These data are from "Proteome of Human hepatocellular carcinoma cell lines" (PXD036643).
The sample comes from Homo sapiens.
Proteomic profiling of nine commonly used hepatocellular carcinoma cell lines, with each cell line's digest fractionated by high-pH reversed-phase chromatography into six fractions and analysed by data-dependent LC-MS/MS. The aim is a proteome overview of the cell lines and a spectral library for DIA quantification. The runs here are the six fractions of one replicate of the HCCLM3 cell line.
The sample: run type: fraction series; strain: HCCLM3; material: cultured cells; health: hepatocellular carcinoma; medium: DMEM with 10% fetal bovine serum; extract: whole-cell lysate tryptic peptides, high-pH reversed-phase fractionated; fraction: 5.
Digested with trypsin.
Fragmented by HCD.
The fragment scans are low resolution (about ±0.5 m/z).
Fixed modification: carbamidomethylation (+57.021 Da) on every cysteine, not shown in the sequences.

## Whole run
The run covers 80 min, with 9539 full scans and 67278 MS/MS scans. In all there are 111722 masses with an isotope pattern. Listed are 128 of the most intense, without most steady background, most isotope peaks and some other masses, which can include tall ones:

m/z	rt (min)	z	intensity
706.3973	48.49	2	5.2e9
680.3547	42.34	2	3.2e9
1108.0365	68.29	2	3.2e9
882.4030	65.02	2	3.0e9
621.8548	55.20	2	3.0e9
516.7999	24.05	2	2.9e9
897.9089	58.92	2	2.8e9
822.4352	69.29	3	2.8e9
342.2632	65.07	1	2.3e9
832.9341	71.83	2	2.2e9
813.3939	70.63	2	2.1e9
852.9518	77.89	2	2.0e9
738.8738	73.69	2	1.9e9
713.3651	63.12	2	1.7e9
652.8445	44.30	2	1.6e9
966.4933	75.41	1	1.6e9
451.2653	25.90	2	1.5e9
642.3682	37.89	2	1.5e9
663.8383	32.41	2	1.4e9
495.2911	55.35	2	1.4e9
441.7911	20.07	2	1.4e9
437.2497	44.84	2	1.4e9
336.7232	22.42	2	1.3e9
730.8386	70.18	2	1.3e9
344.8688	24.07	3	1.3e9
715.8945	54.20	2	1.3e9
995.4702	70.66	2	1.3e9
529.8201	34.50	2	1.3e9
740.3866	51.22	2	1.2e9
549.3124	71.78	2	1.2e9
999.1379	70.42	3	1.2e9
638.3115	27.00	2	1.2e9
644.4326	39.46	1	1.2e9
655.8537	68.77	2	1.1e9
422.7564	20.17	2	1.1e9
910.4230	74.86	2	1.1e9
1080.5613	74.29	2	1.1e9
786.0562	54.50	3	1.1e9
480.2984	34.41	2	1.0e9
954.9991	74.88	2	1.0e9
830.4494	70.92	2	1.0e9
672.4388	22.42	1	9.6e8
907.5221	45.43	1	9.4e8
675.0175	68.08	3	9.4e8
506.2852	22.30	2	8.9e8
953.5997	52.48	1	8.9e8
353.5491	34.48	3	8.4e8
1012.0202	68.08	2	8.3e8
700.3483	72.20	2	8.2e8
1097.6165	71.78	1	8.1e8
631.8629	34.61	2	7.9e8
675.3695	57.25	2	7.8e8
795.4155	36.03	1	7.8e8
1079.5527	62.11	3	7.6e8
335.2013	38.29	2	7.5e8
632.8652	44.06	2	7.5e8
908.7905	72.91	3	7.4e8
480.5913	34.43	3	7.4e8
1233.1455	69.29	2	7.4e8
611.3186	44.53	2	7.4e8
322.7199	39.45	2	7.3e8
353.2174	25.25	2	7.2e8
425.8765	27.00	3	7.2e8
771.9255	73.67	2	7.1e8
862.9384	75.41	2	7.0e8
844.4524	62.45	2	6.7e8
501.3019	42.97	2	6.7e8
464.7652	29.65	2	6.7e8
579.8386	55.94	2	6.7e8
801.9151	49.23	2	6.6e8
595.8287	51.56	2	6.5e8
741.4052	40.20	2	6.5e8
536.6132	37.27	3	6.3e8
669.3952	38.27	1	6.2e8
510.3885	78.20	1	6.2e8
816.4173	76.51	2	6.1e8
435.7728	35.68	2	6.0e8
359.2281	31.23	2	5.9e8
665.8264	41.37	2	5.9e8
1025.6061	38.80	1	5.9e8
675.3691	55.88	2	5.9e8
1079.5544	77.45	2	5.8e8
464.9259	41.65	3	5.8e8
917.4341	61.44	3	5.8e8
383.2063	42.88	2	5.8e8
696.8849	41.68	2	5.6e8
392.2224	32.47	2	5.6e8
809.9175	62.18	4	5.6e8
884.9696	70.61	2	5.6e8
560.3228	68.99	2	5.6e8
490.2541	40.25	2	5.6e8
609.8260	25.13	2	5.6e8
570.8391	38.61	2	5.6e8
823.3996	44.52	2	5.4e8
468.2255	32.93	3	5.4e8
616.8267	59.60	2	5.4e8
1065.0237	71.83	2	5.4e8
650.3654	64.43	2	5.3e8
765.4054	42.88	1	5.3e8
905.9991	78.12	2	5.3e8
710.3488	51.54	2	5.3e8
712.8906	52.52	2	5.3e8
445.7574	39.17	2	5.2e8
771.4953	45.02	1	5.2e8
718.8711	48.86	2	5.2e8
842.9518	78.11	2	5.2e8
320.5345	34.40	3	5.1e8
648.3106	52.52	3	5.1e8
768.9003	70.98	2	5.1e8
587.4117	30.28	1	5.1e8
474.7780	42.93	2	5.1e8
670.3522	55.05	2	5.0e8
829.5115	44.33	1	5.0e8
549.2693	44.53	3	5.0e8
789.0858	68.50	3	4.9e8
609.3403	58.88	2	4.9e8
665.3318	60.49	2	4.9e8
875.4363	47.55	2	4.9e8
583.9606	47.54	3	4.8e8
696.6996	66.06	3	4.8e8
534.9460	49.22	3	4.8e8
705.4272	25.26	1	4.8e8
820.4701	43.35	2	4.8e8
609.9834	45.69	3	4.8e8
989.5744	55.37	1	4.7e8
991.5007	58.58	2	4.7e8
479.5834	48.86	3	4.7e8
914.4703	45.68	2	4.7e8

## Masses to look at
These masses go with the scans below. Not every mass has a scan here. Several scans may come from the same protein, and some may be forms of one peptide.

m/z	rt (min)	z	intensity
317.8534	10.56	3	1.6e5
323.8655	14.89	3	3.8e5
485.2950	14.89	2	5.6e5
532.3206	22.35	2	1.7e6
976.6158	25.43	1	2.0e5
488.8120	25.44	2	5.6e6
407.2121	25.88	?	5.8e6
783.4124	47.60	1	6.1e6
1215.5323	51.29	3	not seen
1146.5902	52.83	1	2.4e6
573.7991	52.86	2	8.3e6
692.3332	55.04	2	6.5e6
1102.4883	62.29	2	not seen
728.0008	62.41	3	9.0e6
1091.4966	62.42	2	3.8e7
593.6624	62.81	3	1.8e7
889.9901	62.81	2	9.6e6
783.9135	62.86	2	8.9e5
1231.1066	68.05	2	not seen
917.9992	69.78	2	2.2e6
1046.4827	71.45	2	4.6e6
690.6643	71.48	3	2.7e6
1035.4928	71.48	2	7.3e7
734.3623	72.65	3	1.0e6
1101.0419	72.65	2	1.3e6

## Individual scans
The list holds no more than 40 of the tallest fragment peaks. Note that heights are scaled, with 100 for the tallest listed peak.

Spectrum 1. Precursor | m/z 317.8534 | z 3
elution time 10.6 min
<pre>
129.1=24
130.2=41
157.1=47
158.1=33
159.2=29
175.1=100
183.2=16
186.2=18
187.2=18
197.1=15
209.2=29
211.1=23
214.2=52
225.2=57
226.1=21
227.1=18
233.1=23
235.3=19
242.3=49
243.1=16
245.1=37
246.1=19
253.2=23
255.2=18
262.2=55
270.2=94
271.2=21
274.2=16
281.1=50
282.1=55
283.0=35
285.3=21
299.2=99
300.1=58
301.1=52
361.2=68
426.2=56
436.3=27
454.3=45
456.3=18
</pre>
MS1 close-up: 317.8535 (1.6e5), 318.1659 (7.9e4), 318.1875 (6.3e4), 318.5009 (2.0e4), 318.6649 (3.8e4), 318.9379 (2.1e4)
Fragment matches: 175.1 [y1 +R], 262.2 [y2 +S], 361.2 [y3 +V], 270.2 [b2 +RL], 454.3 [b4 +PS], 157.1 [y1-H2O], 253.2 [b2-NH3], 436.3 [b4-H2O], 129.1 [a1], 242.3 [a2]
Proposed peptide: RLPSHVSR - 99%
Protein: Zinc finger protein 827 (ZNF827, Q17R98)

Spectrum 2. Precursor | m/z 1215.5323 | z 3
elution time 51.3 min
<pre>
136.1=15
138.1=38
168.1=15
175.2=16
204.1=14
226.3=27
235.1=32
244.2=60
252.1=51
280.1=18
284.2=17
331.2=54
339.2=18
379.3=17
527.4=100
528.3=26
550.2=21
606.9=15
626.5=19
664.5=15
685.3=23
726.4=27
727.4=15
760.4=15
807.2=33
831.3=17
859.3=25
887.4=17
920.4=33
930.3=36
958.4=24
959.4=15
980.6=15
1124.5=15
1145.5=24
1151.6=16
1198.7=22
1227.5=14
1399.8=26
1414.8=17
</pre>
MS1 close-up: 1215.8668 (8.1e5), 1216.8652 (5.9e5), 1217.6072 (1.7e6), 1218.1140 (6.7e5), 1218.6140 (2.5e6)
Fragment matches: 244.2 [y2 +PK], 331.2 [y3 +S], 527.4 [y5 +PV], 626.5 [y6 +V], 980.6 [y9 +CGH], 1124.5 [y11 +GS], 1145.5 [y22²⁺], 252.1 [b2 +NH], 339.2 [b3 +S], 550.2 [b6 +GPG], 807.2 [b8 +PC], 920.4 [b9 +I], 1227.5 [b11 +CF], 226.3 [y2-H2O], 235.1 [b2-NH3], 379.3 [b4-NH3], 136.1 [Imm-Y], 528.3 [y5 isotope]
Proposed peptide: NHSGPGPCICFENLTYNQAASDSGSCGHVPVSPK - 90%
Protein: Oncostatin-M-specific receptor subunit beta (OSMR, Q99650)

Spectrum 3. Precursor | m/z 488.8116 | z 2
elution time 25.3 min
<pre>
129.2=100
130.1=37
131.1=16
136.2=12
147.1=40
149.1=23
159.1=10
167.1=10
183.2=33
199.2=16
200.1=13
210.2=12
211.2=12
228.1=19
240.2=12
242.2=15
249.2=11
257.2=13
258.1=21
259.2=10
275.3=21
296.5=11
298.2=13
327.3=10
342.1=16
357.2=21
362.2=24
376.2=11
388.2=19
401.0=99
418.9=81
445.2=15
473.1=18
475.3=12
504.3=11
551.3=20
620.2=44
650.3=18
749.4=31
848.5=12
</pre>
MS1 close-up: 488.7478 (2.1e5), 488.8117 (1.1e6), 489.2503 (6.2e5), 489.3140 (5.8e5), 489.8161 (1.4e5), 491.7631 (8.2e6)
Fragment matches: 147.1 [y1 +K], 275.3 [y2 +Q], 388.2 [y3 +L], 551.3 [y4 +Y], 650.3 [y5 +V], 749.4 [y6 +V], 848.5 [y7 +V], 228.1 [b2 +KV], 327.3 [b3 +V], 129.2 [y1-H2O], 257.2 [y2-H2O], 258.1 [y2-NH3], 210.2 [b2-H2O], 211.2 [b2-NH3], 136.2 [Imm-Y]
Proposed peptide: KVVVYLQK - 90%
Protein: Dipeptidyl peptidase 1 (CTSC, P53634)

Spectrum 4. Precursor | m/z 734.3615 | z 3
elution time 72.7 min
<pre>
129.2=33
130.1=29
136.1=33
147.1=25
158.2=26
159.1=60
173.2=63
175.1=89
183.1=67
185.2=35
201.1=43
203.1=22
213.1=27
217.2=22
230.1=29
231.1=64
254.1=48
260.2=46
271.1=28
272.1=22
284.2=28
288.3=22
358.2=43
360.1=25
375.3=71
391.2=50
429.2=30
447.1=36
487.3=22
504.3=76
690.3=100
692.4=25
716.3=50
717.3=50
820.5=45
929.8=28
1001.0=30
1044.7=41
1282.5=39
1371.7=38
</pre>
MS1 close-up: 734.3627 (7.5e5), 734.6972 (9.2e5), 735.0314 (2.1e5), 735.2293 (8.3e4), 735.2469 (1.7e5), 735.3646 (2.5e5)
Fragment matches: 147.1 [y1 +K], 260.2 [y2 +L], 391.2 [y3 +M], 692.4 [y6 +TTV], 820.5 [y8 +GA], 1371.7 [y13], 929.8 [y17²⁺], 1001.0 [y19²⁺ +AA], 1044.7 [y20²⁺ +S], 201.1 [b2 +LS], 717.3 [b7], 1282.5 [b12], 129.2 [y1-H2O], 183.1 [b2-H2O], 254.1 [b3-H2O], 173.2 [a2], 159.1 [Imm-W]
Proposed peptide: LSAASTWLEDEGVGATTVMLK with a sodium ion in place of a proton (+21.982 Da); the site is not settled - 90%
Protein: Hypoxia up-regulated protein 1 (HYOU1, Q9Y4L1)

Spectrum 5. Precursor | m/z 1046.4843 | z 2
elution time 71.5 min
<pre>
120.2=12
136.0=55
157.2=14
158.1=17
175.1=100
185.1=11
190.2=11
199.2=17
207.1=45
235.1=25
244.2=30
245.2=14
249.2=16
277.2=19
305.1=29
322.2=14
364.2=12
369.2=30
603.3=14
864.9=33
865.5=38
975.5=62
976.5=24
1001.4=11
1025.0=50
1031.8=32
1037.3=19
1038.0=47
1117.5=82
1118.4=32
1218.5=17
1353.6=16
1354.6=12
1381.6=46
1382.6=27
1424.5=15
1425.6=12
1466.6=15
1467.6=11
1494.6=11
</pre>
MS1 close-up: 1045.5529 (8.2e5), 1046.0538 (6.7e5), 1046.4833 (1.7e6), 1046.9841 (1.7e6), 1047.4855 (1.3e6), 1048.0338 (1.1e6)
Fragment matches: 175.1 [y1 +R], 322.2 [y2 +F], 975.5 [y7], 864.9 [y15²⁺], 235.1 [b2 +SF], 364.2 [b3 +E], 1117.5 [b11], 1218.5 [b12 +T], 1381.6 [b13 +Y], 1494.6 [b14 +I], 157.2 [y1-H2O], 158.1 [y1-NH3], 305.1 [y2-NH3], 207.1 [a2], 1353.6 [a13], 1466.6 [a14], 1037.3 [p-H2O²⁺], 120.2 [Imm-F], 136.0 [Imm-Y], 976.5 [y7 isotope], 1118.4 [b11 isotope], 1382.6 [b13 isotope]
Proposed peptide: SFESTVGQGSDTYIYIFR, carrying a sodium ion in place of a proton (+21.982 Da) at an undetermined site - 40%
Protein: Cation-dependent mannose-6-phosphate receptor (M6PR, P20645), if the peptide is right

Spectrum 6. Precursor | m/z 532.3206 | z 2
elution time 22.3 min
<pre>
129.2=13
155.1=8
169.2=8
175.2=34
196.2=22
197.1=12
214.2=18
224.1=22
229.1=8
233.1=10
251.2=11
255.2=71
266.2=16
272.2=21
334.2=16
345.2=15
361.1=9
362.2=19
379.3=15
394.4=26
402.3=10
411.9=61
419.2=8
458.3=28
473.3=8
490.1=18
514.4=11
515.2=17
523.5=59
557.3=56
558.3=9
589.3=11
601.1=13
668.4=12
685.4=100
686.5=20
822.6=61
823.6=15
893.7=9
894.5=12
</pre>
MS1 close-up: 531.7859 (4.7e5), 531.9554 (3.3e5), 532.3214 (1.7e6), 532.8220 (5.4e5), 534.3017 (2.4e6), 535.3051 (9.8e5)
Fragment matches: 175.2 [y1 +R], 345.2 [y3 +VA], 458.3 [y4 +I], 557.3 [y5 +V], 685.4 [y6 +Q], 822.6 [y7 +H], 411.9 [y7²⁺], 379.3 [b3 +QLH], 229.1 [y2-NH3], 668.4 [y6-NH3], 224.1 [b2-H2O], 361.1 [b3-H2O], 362.2 [b3-NH3], 490.1 [b4-NH3], 589.3 [b5-NH3], 214.2 [a2], 523.5 [p-H2O²⁺], 558.3 [y5 isotope], 686.5 [y6 isotope], 823.6 [y7 isotope]
Proposed peptide: QLHQVIVAR - 99%
Protein: Calpain-2 catalytic subunit (CAPN2, P17655)

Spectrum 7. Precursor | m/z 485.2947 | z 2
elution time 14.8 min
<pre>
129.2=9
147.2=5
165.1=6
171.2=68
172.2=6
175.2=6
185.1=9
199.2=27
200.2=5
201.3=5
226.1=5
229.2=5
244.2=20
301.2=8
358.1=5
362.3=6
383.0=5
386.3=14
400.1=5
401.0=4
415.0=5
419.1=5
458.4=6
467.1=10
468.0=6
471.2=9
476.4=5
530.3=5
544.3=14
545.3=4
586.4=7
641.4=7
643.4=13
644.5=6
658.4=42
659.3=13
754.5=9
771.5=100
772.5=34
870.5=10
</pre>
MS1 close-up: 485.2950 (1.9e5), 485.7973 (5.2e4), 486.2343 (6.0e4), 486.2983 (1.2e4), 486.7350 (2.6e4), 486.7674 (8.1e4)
Fragment matches: 147.2 [y1 +K], 301.2 [y3 +PG], 229.2 [y4²⁺ +R], 544.3 [y5 +S], 658.4 [y6 +N], 771.5 [y7 +L], 386.3 [y7²⁺], 870.5 [y8 +V], 199.2 [b2 +VV], 129.2 [y1-H2O], 754.5 [y7-NH3], 171.2 [a2], 476.4 [p-H2O²⁺], 545.3 [y5 isotope], 659.3 [y6 isotope], 772.5 [y7 isotope]
Proposed peptide: VVLNSRPGK - 98%
Protein: Prostaglandin reductase 2 (PTGR2, Q8N8N7)

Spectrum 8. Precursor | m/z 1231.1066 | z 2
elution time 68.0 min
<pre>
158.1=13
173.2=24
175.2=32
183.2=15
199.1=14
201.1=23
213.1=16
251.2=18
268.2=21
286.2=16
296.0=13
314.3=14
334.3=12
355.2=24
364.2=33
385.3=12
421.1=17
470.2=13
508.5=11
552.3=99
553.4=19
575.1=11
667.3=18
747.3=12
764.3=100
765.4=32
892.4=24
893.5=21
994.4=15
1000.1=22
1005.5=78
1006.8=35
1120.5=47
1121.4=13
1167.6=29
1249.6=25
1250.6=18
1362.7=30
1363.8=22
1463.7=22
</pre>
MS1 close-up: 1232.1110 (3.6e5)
Fragment matches: 175.2 [y1 +R], 552.3 [y4 +TLY], 667.3 [y5 +D], 764.3 [y6 +P], 892.4 [y7 +K], 1005.5 [y8 +L], 1120.5 [y9 +D], 1249.6 [y10 +E], 1362.7 [y11 +L], 1463.7 [y12 +T], 1000.1 [y17²⁺], 201.1 [b2 +VT], 158.1 [y1-NH3], 747.3 [y6-NH3], 183.2 [b2-H2O], 173.2 [a2], 553.4 [y4 isotope], 765.4 [y6 isotope], 1121.4 [y9 isotope], 1250.6 [y10 isotope], 1363.8 [y11 isotope]
Proposed peptide: VTFDPTSSYTLEDLKPDTLYR - 99%
Protein: Receptor-type tyrosine-protein phosphatase F (PTPRF, P10586)

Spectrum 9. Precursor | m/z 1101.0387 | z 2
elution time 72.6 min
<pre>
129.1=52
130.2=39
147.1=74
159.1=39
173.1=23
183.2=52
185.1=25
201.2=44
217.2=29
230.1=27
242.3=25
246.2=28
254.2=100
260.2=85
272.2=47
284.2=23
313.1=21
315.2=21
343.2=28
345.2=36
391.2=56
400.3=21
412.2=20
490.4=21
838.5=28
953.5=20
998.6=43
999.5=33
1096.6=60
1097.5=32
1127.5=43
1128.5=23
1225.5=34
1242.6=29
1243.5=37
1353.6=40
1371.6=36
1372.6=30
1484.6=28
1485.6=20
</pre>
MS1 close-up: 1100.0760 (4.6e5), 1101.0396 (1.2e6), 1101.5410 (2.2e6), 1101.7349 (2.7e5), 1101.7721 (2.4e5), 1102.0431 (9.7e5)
Same neutral mass as scan 4, in a different charge state and at about the same time. Shared peaks include scan 4's b2, y1, y2, y3 and y13.
Fragment matches: 147.1 [y1 +K], 260.2 [y2 +L], 391.2 [y3 +M], 490.4 [y4 +V], 1242.6 [y12], 1371.6 [y13 +E], 1484.6 [y14 +L], 201.2 [b2 +LS], 272.2 [b3 +A], 343.2 [b4 +A], 1096.6 [b10], 1225.5 [b11 +E], 129.1 [y1-H2O], 242.3 [y2-H2O], 183.2 [b2-H2O], 254.2 [b3-H2O], 412.2 [b5-H2O], 173.1 [a2], 315.2 [a4], 159.1 [Imm-W], 1097.5 [b10 isotope], 1372.6 [y13 isotope], 1485.6 [y14 isotope]
Proposed peptide: LSAASTWLEDEGVGATTVMLK with a sodium ion in place of a proton (+21.982 Da) (unlocalised) - 90%
Protein: Hypoxia up-regulated protein 1 (HYOU1, Q9Y4L1)

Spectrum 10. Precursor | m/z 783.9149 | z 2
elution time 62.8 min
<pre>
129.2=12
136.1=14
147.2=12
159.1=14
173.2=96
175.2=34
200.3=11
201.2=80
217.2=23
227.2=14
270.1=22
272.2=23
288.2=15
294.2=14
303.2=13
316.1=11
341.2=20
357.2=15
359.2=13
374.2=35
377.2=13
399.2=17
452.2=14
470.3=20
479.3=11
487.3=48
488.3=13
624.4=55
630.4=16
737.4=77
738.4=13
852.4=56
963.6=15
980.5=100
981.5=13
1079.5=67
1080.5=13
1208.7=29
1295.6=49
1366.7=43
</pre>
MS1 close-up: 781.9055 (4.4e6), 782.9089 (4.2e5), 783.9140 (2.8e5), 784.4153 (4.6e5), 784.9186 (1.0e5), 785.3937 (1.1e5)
Fragment matches: 175.2 [y1 +R], 303.2 [y2 +Q], 374.2 [y3 +A], 487.3 [y4 +L], 624.4 [y5 +H], 737.4 [y6 +L], 852.4 [y7 +D], 980.5 [y8 +Q], 1079.5 [y9 +V], 1208.7 [y10 +E], 1295.6 [y11 +S], 1366.7 [y12 +A], 201.2 [b2 +SL], 272.2 [b3 +A], 359.2 [b4 +S], 357.2 [y3-NH3], 963.6 [y8-NH3], 341.2 [b4-H2O], 173.2 [a2], 470.3 [y4-NH3 or b5-H2O], 738.4 [y6 isotope], 981.5 [y8 isotope]
Proposed peptide: SLASEVQDLHLAQR - 99%
Protein: Membrane-bound acylglycerophosphatidylinositol O-acyltransferase MBOAT7 (MBOAT7, Q96N66)

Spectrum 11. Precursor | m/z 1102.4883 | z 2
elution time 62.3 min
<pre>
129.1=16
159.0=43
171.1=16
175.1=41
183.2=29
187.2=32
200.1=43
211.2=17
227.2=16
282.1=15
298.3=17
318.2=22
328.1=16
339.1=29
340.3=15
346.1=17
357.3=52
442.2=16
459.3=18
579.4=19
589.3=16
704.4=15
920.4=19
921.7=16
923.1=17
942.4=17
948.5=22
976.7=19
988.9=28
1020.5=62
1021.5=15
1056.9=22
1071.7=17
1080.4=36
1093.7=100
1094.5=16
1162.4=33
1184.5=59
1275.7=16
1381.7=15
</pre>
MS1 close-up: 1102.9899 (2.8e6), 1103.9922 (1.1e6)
Fragment matches: no assignments
Proposed peptide: none found

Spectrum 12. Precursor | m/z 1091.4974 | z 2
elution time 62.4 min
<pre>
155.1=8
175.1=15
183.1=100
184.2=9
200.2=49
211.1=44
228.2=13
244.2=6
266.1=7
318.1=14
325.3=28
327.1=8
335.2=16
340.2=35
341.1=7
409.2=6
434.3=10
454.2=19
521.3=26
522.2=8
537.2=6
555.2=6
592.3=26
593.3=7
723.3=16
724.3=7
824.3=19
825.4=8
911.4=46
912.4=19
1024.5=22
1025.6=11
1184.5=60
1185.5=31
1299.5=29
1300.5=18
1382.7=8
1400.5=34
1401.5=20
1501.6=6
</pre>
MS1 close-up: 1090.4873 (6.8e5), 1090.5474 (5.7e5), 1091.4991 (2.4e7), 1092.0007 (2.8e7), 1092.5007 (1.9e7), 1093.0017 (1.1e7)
Fragment matches: 175.1 [y1 +R], 335.2 [y2 +C], 434.3 [y3 +V], 521.3 [y4 +S], 592.3 [y5 +A], 723.3 [y6 +M], 824.3 [y7 +T], 911.4 [y8 +S], 1024.5 [y9 +L], 1184.5 [y10 +C], 1299.5 [y11 +D], 1400.5 [y12 +T], 1501.6 [y13 +T], 228.2 [b2 +NL], 325.3 [b3 +P], 318.1 [y2-NH3], 1382.7 [y12-H2O], 211.1 [b2-NH3], 200.2 [a2], 522.2 [y4 isotope], 593.3 [y5 isotope], 724.3 [y6 isotope], 825.4 [y7 isotope], 912.4 [y8 isotope], 1025.6 [y9 isotope], 1185.5 [y10 isotope], 1300.5 [y11 isotope], 1401.5 [y12 isotope]
Proposed peptide: NLPIENTTDCLSTMASVCR - 99%
Protein: CYFIP-related Rac1 interactor B (CYRIB, Q9NUQ9)

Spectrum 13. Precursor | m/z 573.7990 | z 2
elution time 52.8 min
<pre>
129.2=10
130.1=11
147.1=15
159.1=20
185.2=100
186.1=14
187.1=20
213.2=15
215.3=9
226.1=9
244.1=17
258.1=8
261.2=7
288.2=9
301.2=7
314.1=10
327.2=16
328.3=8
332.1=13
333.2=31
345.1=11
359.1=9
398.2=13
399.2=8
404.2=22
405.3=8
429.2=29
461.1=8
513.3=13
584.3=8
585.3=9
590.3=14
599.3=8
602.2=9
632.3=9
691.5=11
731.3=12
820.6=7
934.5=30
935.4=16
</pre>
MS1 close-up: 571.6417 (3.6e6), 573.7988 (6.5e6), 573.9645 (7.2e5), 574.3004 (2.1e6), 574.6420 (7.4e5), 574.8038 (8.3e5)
Fragment matches: 147.1 [y1 +K], 333.2 [y2 +W], 404.2 [y3 +A], 590.3 [y4 +W], 691.5 [y5 +T], 820.6 [y6 +E], 934.5 [y7 +N], 213.2 [b2 +VI], 327.2 [b3 +N], 129.2 [y1-H2O], 130.1 [y1-NH3], 185.2 [a2], 159.1 [Imm-W], 405.3 [y3 isotope], 935.4 [y7 isotope]
Proposed peptide: VINETWAWK - 99%
Protein: Hypoxia up-regulated protein 1 (HYOU1, Q9Y4L1)

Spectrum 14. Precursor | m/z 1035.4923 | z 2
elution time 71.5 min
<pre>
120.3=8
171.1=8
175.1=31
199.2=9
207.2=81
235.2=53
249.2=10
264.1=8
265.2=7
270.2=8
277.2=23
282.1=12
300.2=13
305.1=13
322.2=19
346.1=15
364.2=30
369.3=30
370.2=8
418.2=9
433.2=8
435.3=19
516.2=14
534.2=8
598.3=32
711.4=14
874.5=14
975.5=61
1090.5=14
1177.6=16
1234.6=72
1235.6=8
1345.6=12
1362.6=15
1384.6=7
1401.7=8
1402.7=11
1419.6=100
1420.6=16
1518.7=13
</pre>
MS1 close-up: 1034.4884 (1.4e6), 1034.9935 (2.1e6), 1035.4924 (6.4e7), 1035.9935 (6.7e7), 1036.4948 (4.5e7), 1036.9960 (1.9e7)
Fragment matches: 175.1 [y1 +R], 322.2 [y2 +F], 435.3 [y3 +I], 598.3 [y4 +Y], 711.4 [y5 +I], 874.5 [y6 +Y], 975.5 [y7 +T], 1090.5 [y8 +D], 1177.6 [y9 +S], 1234.6 [y10 +G], 1362.6 [y11 +Q], 1419.6 [y12 +G], 1518.7 [y13 +V], 235.2 [b2 +SF], 364.2 [b3 +E], 305.1 [y2-NH3], 418.2 [y3-NH3], 1345.6 [y11-NH3], 1401.7 [y12-H2O], 1402.7 [y12-NH3], 346.1 [b3-H2O], 433.2 [b4-H2O], 534.2 [b5-H2O], 207.2 [a2], 1235.6 [y10 isotope], 1420.6 [y12 isotope]
Proposed peptide: SFESTVGQGSDTYIYIFR - 99%
Protein: Cation-dependent mannose-6-phosphate receptor (M6PR, P20645)

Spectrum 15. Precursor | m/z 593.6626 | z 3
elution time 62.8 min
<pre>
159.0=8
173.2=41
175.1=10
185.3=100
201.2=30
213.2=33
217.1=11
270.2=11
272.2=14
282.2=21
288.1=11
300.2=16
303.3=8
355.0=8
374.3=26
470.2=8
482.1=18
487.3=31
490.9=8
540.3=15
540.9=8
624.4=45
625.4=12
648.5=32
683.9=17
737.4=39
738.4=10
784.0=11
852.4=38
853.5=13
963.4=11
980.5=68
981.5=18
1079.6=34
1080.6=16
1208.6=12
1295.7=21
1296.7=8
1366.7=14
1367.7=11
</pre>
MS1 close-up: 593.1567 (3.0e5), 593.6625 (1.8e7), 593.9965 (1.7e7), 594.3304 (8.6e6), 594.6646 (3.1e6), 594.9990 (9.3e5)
Against scan 10, the neutral mass is about 212.15 Da heavier. Shared peaks include scan 10's y5, y6, y7, y8, y9, y10, y11 and y12.
Fragment matches: 175.1 [y1 +R], 303.3 [y2 +Q], 374.3 [y3 +A], 487.3 [y4 +L], 624.4 [y5 +H], 737.4 [y6 +L], 852.4 [y7 +D], 980.5 [y8 +Q], 490.9 [y8²⁺], 1079.6 [y9 +V], 540.3 [y9²⁺], 1208.6 [y10 +E], 1295.7 [y11 +S], 648.5 [y11²⁺], 1366.7 [y12 +A], 683.9 [y12²⁺], 784.0 [y14²⁺ +SL], 213.2 [b2 +LV], 300.2 [b3 +S], 470.2 [y4-NH3], 282.2 [b3-H2O], 185.3 [a2], 272.2 [a3], 625.4 [y5 isotope], 738.4 [y6 isotope], 853.5 [y7 isotope], 981.5 [y8 isotope], 1080.6 [y9 isotope], 1296.7 [y11 isotope], 1367.7 [y12 isotope]
Proposed peptide: LVSLASEVQDLHLAQR - 99%
Protein: Membrane-bound acylglycerophosphatidylinositol O-acyltransferase MBOAT7 (MBOAT7, Q96N66)

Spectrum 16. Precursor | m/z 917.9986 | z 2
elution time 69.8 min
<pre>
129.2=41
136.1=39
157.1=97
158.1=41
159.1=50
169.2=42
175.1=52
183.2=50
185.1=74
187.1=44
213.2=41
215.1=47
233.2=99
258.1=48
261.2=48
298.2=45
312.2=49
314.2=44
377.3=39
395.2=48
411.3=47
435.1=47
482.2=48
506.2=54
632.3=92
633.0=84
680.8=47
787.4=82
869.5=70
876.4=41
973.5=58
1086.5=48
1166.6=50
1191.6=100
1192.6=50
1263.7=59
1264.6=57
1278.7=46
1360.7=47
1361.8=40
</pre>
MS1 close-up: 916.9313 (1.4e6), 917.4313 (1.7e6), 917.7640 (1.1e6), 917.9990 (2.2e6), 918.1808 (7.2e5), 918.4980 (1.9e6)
Fragment matches: 869.5 [y8], 1166.6 [y11 +PLS], 1263.7 [y12 +P], 632.3 [y12²⁺], 1360.7 [y13 +P], 680.8 [y13²⁺], 215.1 [b2 +DV], 312.2 [b3 +P], 129.2 [y1-H2O], 187.1 [a2], 136.1 [Imm-Y], 1264.6 [y12 isotope], 1361.8 [y13 isotope]
Proposed peptide: DVPYPPPLSPAIEAIQK - 90%
Protein: Prostaglandin reductase 2 (PTGR2, Q8N8N7)

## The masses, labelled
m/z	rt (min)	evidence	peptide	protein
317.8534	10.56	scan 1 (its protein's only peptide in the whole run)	RLPSHVSR	ZNF827 (rests on one peptide)
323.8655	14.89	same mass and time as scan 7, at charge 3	VVLNSRPGK	PTGR2
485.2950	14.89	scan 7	VVLNSRPGK	PTGR2
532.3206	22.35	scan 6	QLHQVIVAR	CAPN2
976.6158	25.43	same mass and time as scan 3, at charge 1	KVVVYLQK	CTSC
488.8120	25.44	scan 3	KVVVYLQK	CTSC
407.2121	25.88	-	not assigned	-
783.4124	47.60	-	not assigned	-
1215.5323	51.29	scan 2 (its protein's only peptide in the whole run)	NHSGPGPCICFENLTYNQAASDSGSCGHVPVSPK	OSMR (rests on one peptide)
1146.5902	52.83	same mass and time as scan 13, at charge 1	VINETWAWK	HYOU1
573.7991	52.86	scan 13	VINETWAWK	HYOU1
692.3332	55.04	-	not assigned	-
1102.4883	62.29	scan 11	not assigned	-
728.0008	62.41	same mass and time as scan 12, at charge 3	NLPIENTTDCLSTMASVCR	CYRIB
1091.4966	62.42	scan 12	NLPIENTTDCLSTMASVCR	CYRIB
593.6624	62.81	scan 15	LVSLASEVQDLHLAQR	MBOAT7
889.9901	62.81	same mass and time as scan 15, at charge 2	LVSLASEVQDLHLAQR	MBOAT7
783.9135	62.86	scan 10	SLASEVQDLHLAQR	MBOAT7
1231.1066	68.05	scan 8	VTFDPTSSYTLEDLKPDTLYR	PTPRF
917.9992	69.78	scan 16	DVPYPPPLSPAIEAIQK	PTGR2
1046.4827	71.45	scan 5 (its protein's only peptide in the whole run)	SFESTVGQGSDTYIYIFR plus a sodium ion in place of a proton (+21.982 Da), site not determined (only a guess)	M6PR, if the peptide is right (rests on one peptide)
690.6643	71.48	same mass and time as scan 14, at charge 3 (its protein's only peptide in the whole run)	SFESTVGQGSDTYIYIFR	M6PR (rests on one peptide)
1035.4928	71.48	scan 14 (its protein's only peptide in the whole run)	SFESTVGQGSDTYIYIFR	M6PR (rests on one peptide)
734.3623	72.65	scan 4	LSAASTWLEDEGVGATTVMLK with a sodium ion in place of a proton (+21.982 Da) (unlocalised)	HYOU1
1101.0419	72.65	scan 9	LSAASTWLEDEGVGATTVMLK and a sodium ion in place of a proton (+21.982 Da), position not fixed by the fragments	HYOU1

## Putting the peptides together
- Scans 4, 9 and 13: 2 peptides of Hypoxia up-regulated protein 1 (HYOU1, Q9Y4L1). These scans cover residues 775-795 and 860-868 of its 999 residues.
- Scans 7 and 16: 2 peptides of Prostaglandin reductase 2 (PTGR2, Q8N8N7). These scans cover residues 6-14 and 262-278 of its 351 residues.
- Scans 10 and 15: 2 peptides of Membrane-bound acylglycerophosphatidylinositol O-acyltransferase MBOAT7 (MBOAT7, Q96N66). These scans cover residues 112-127 of its 472 residues.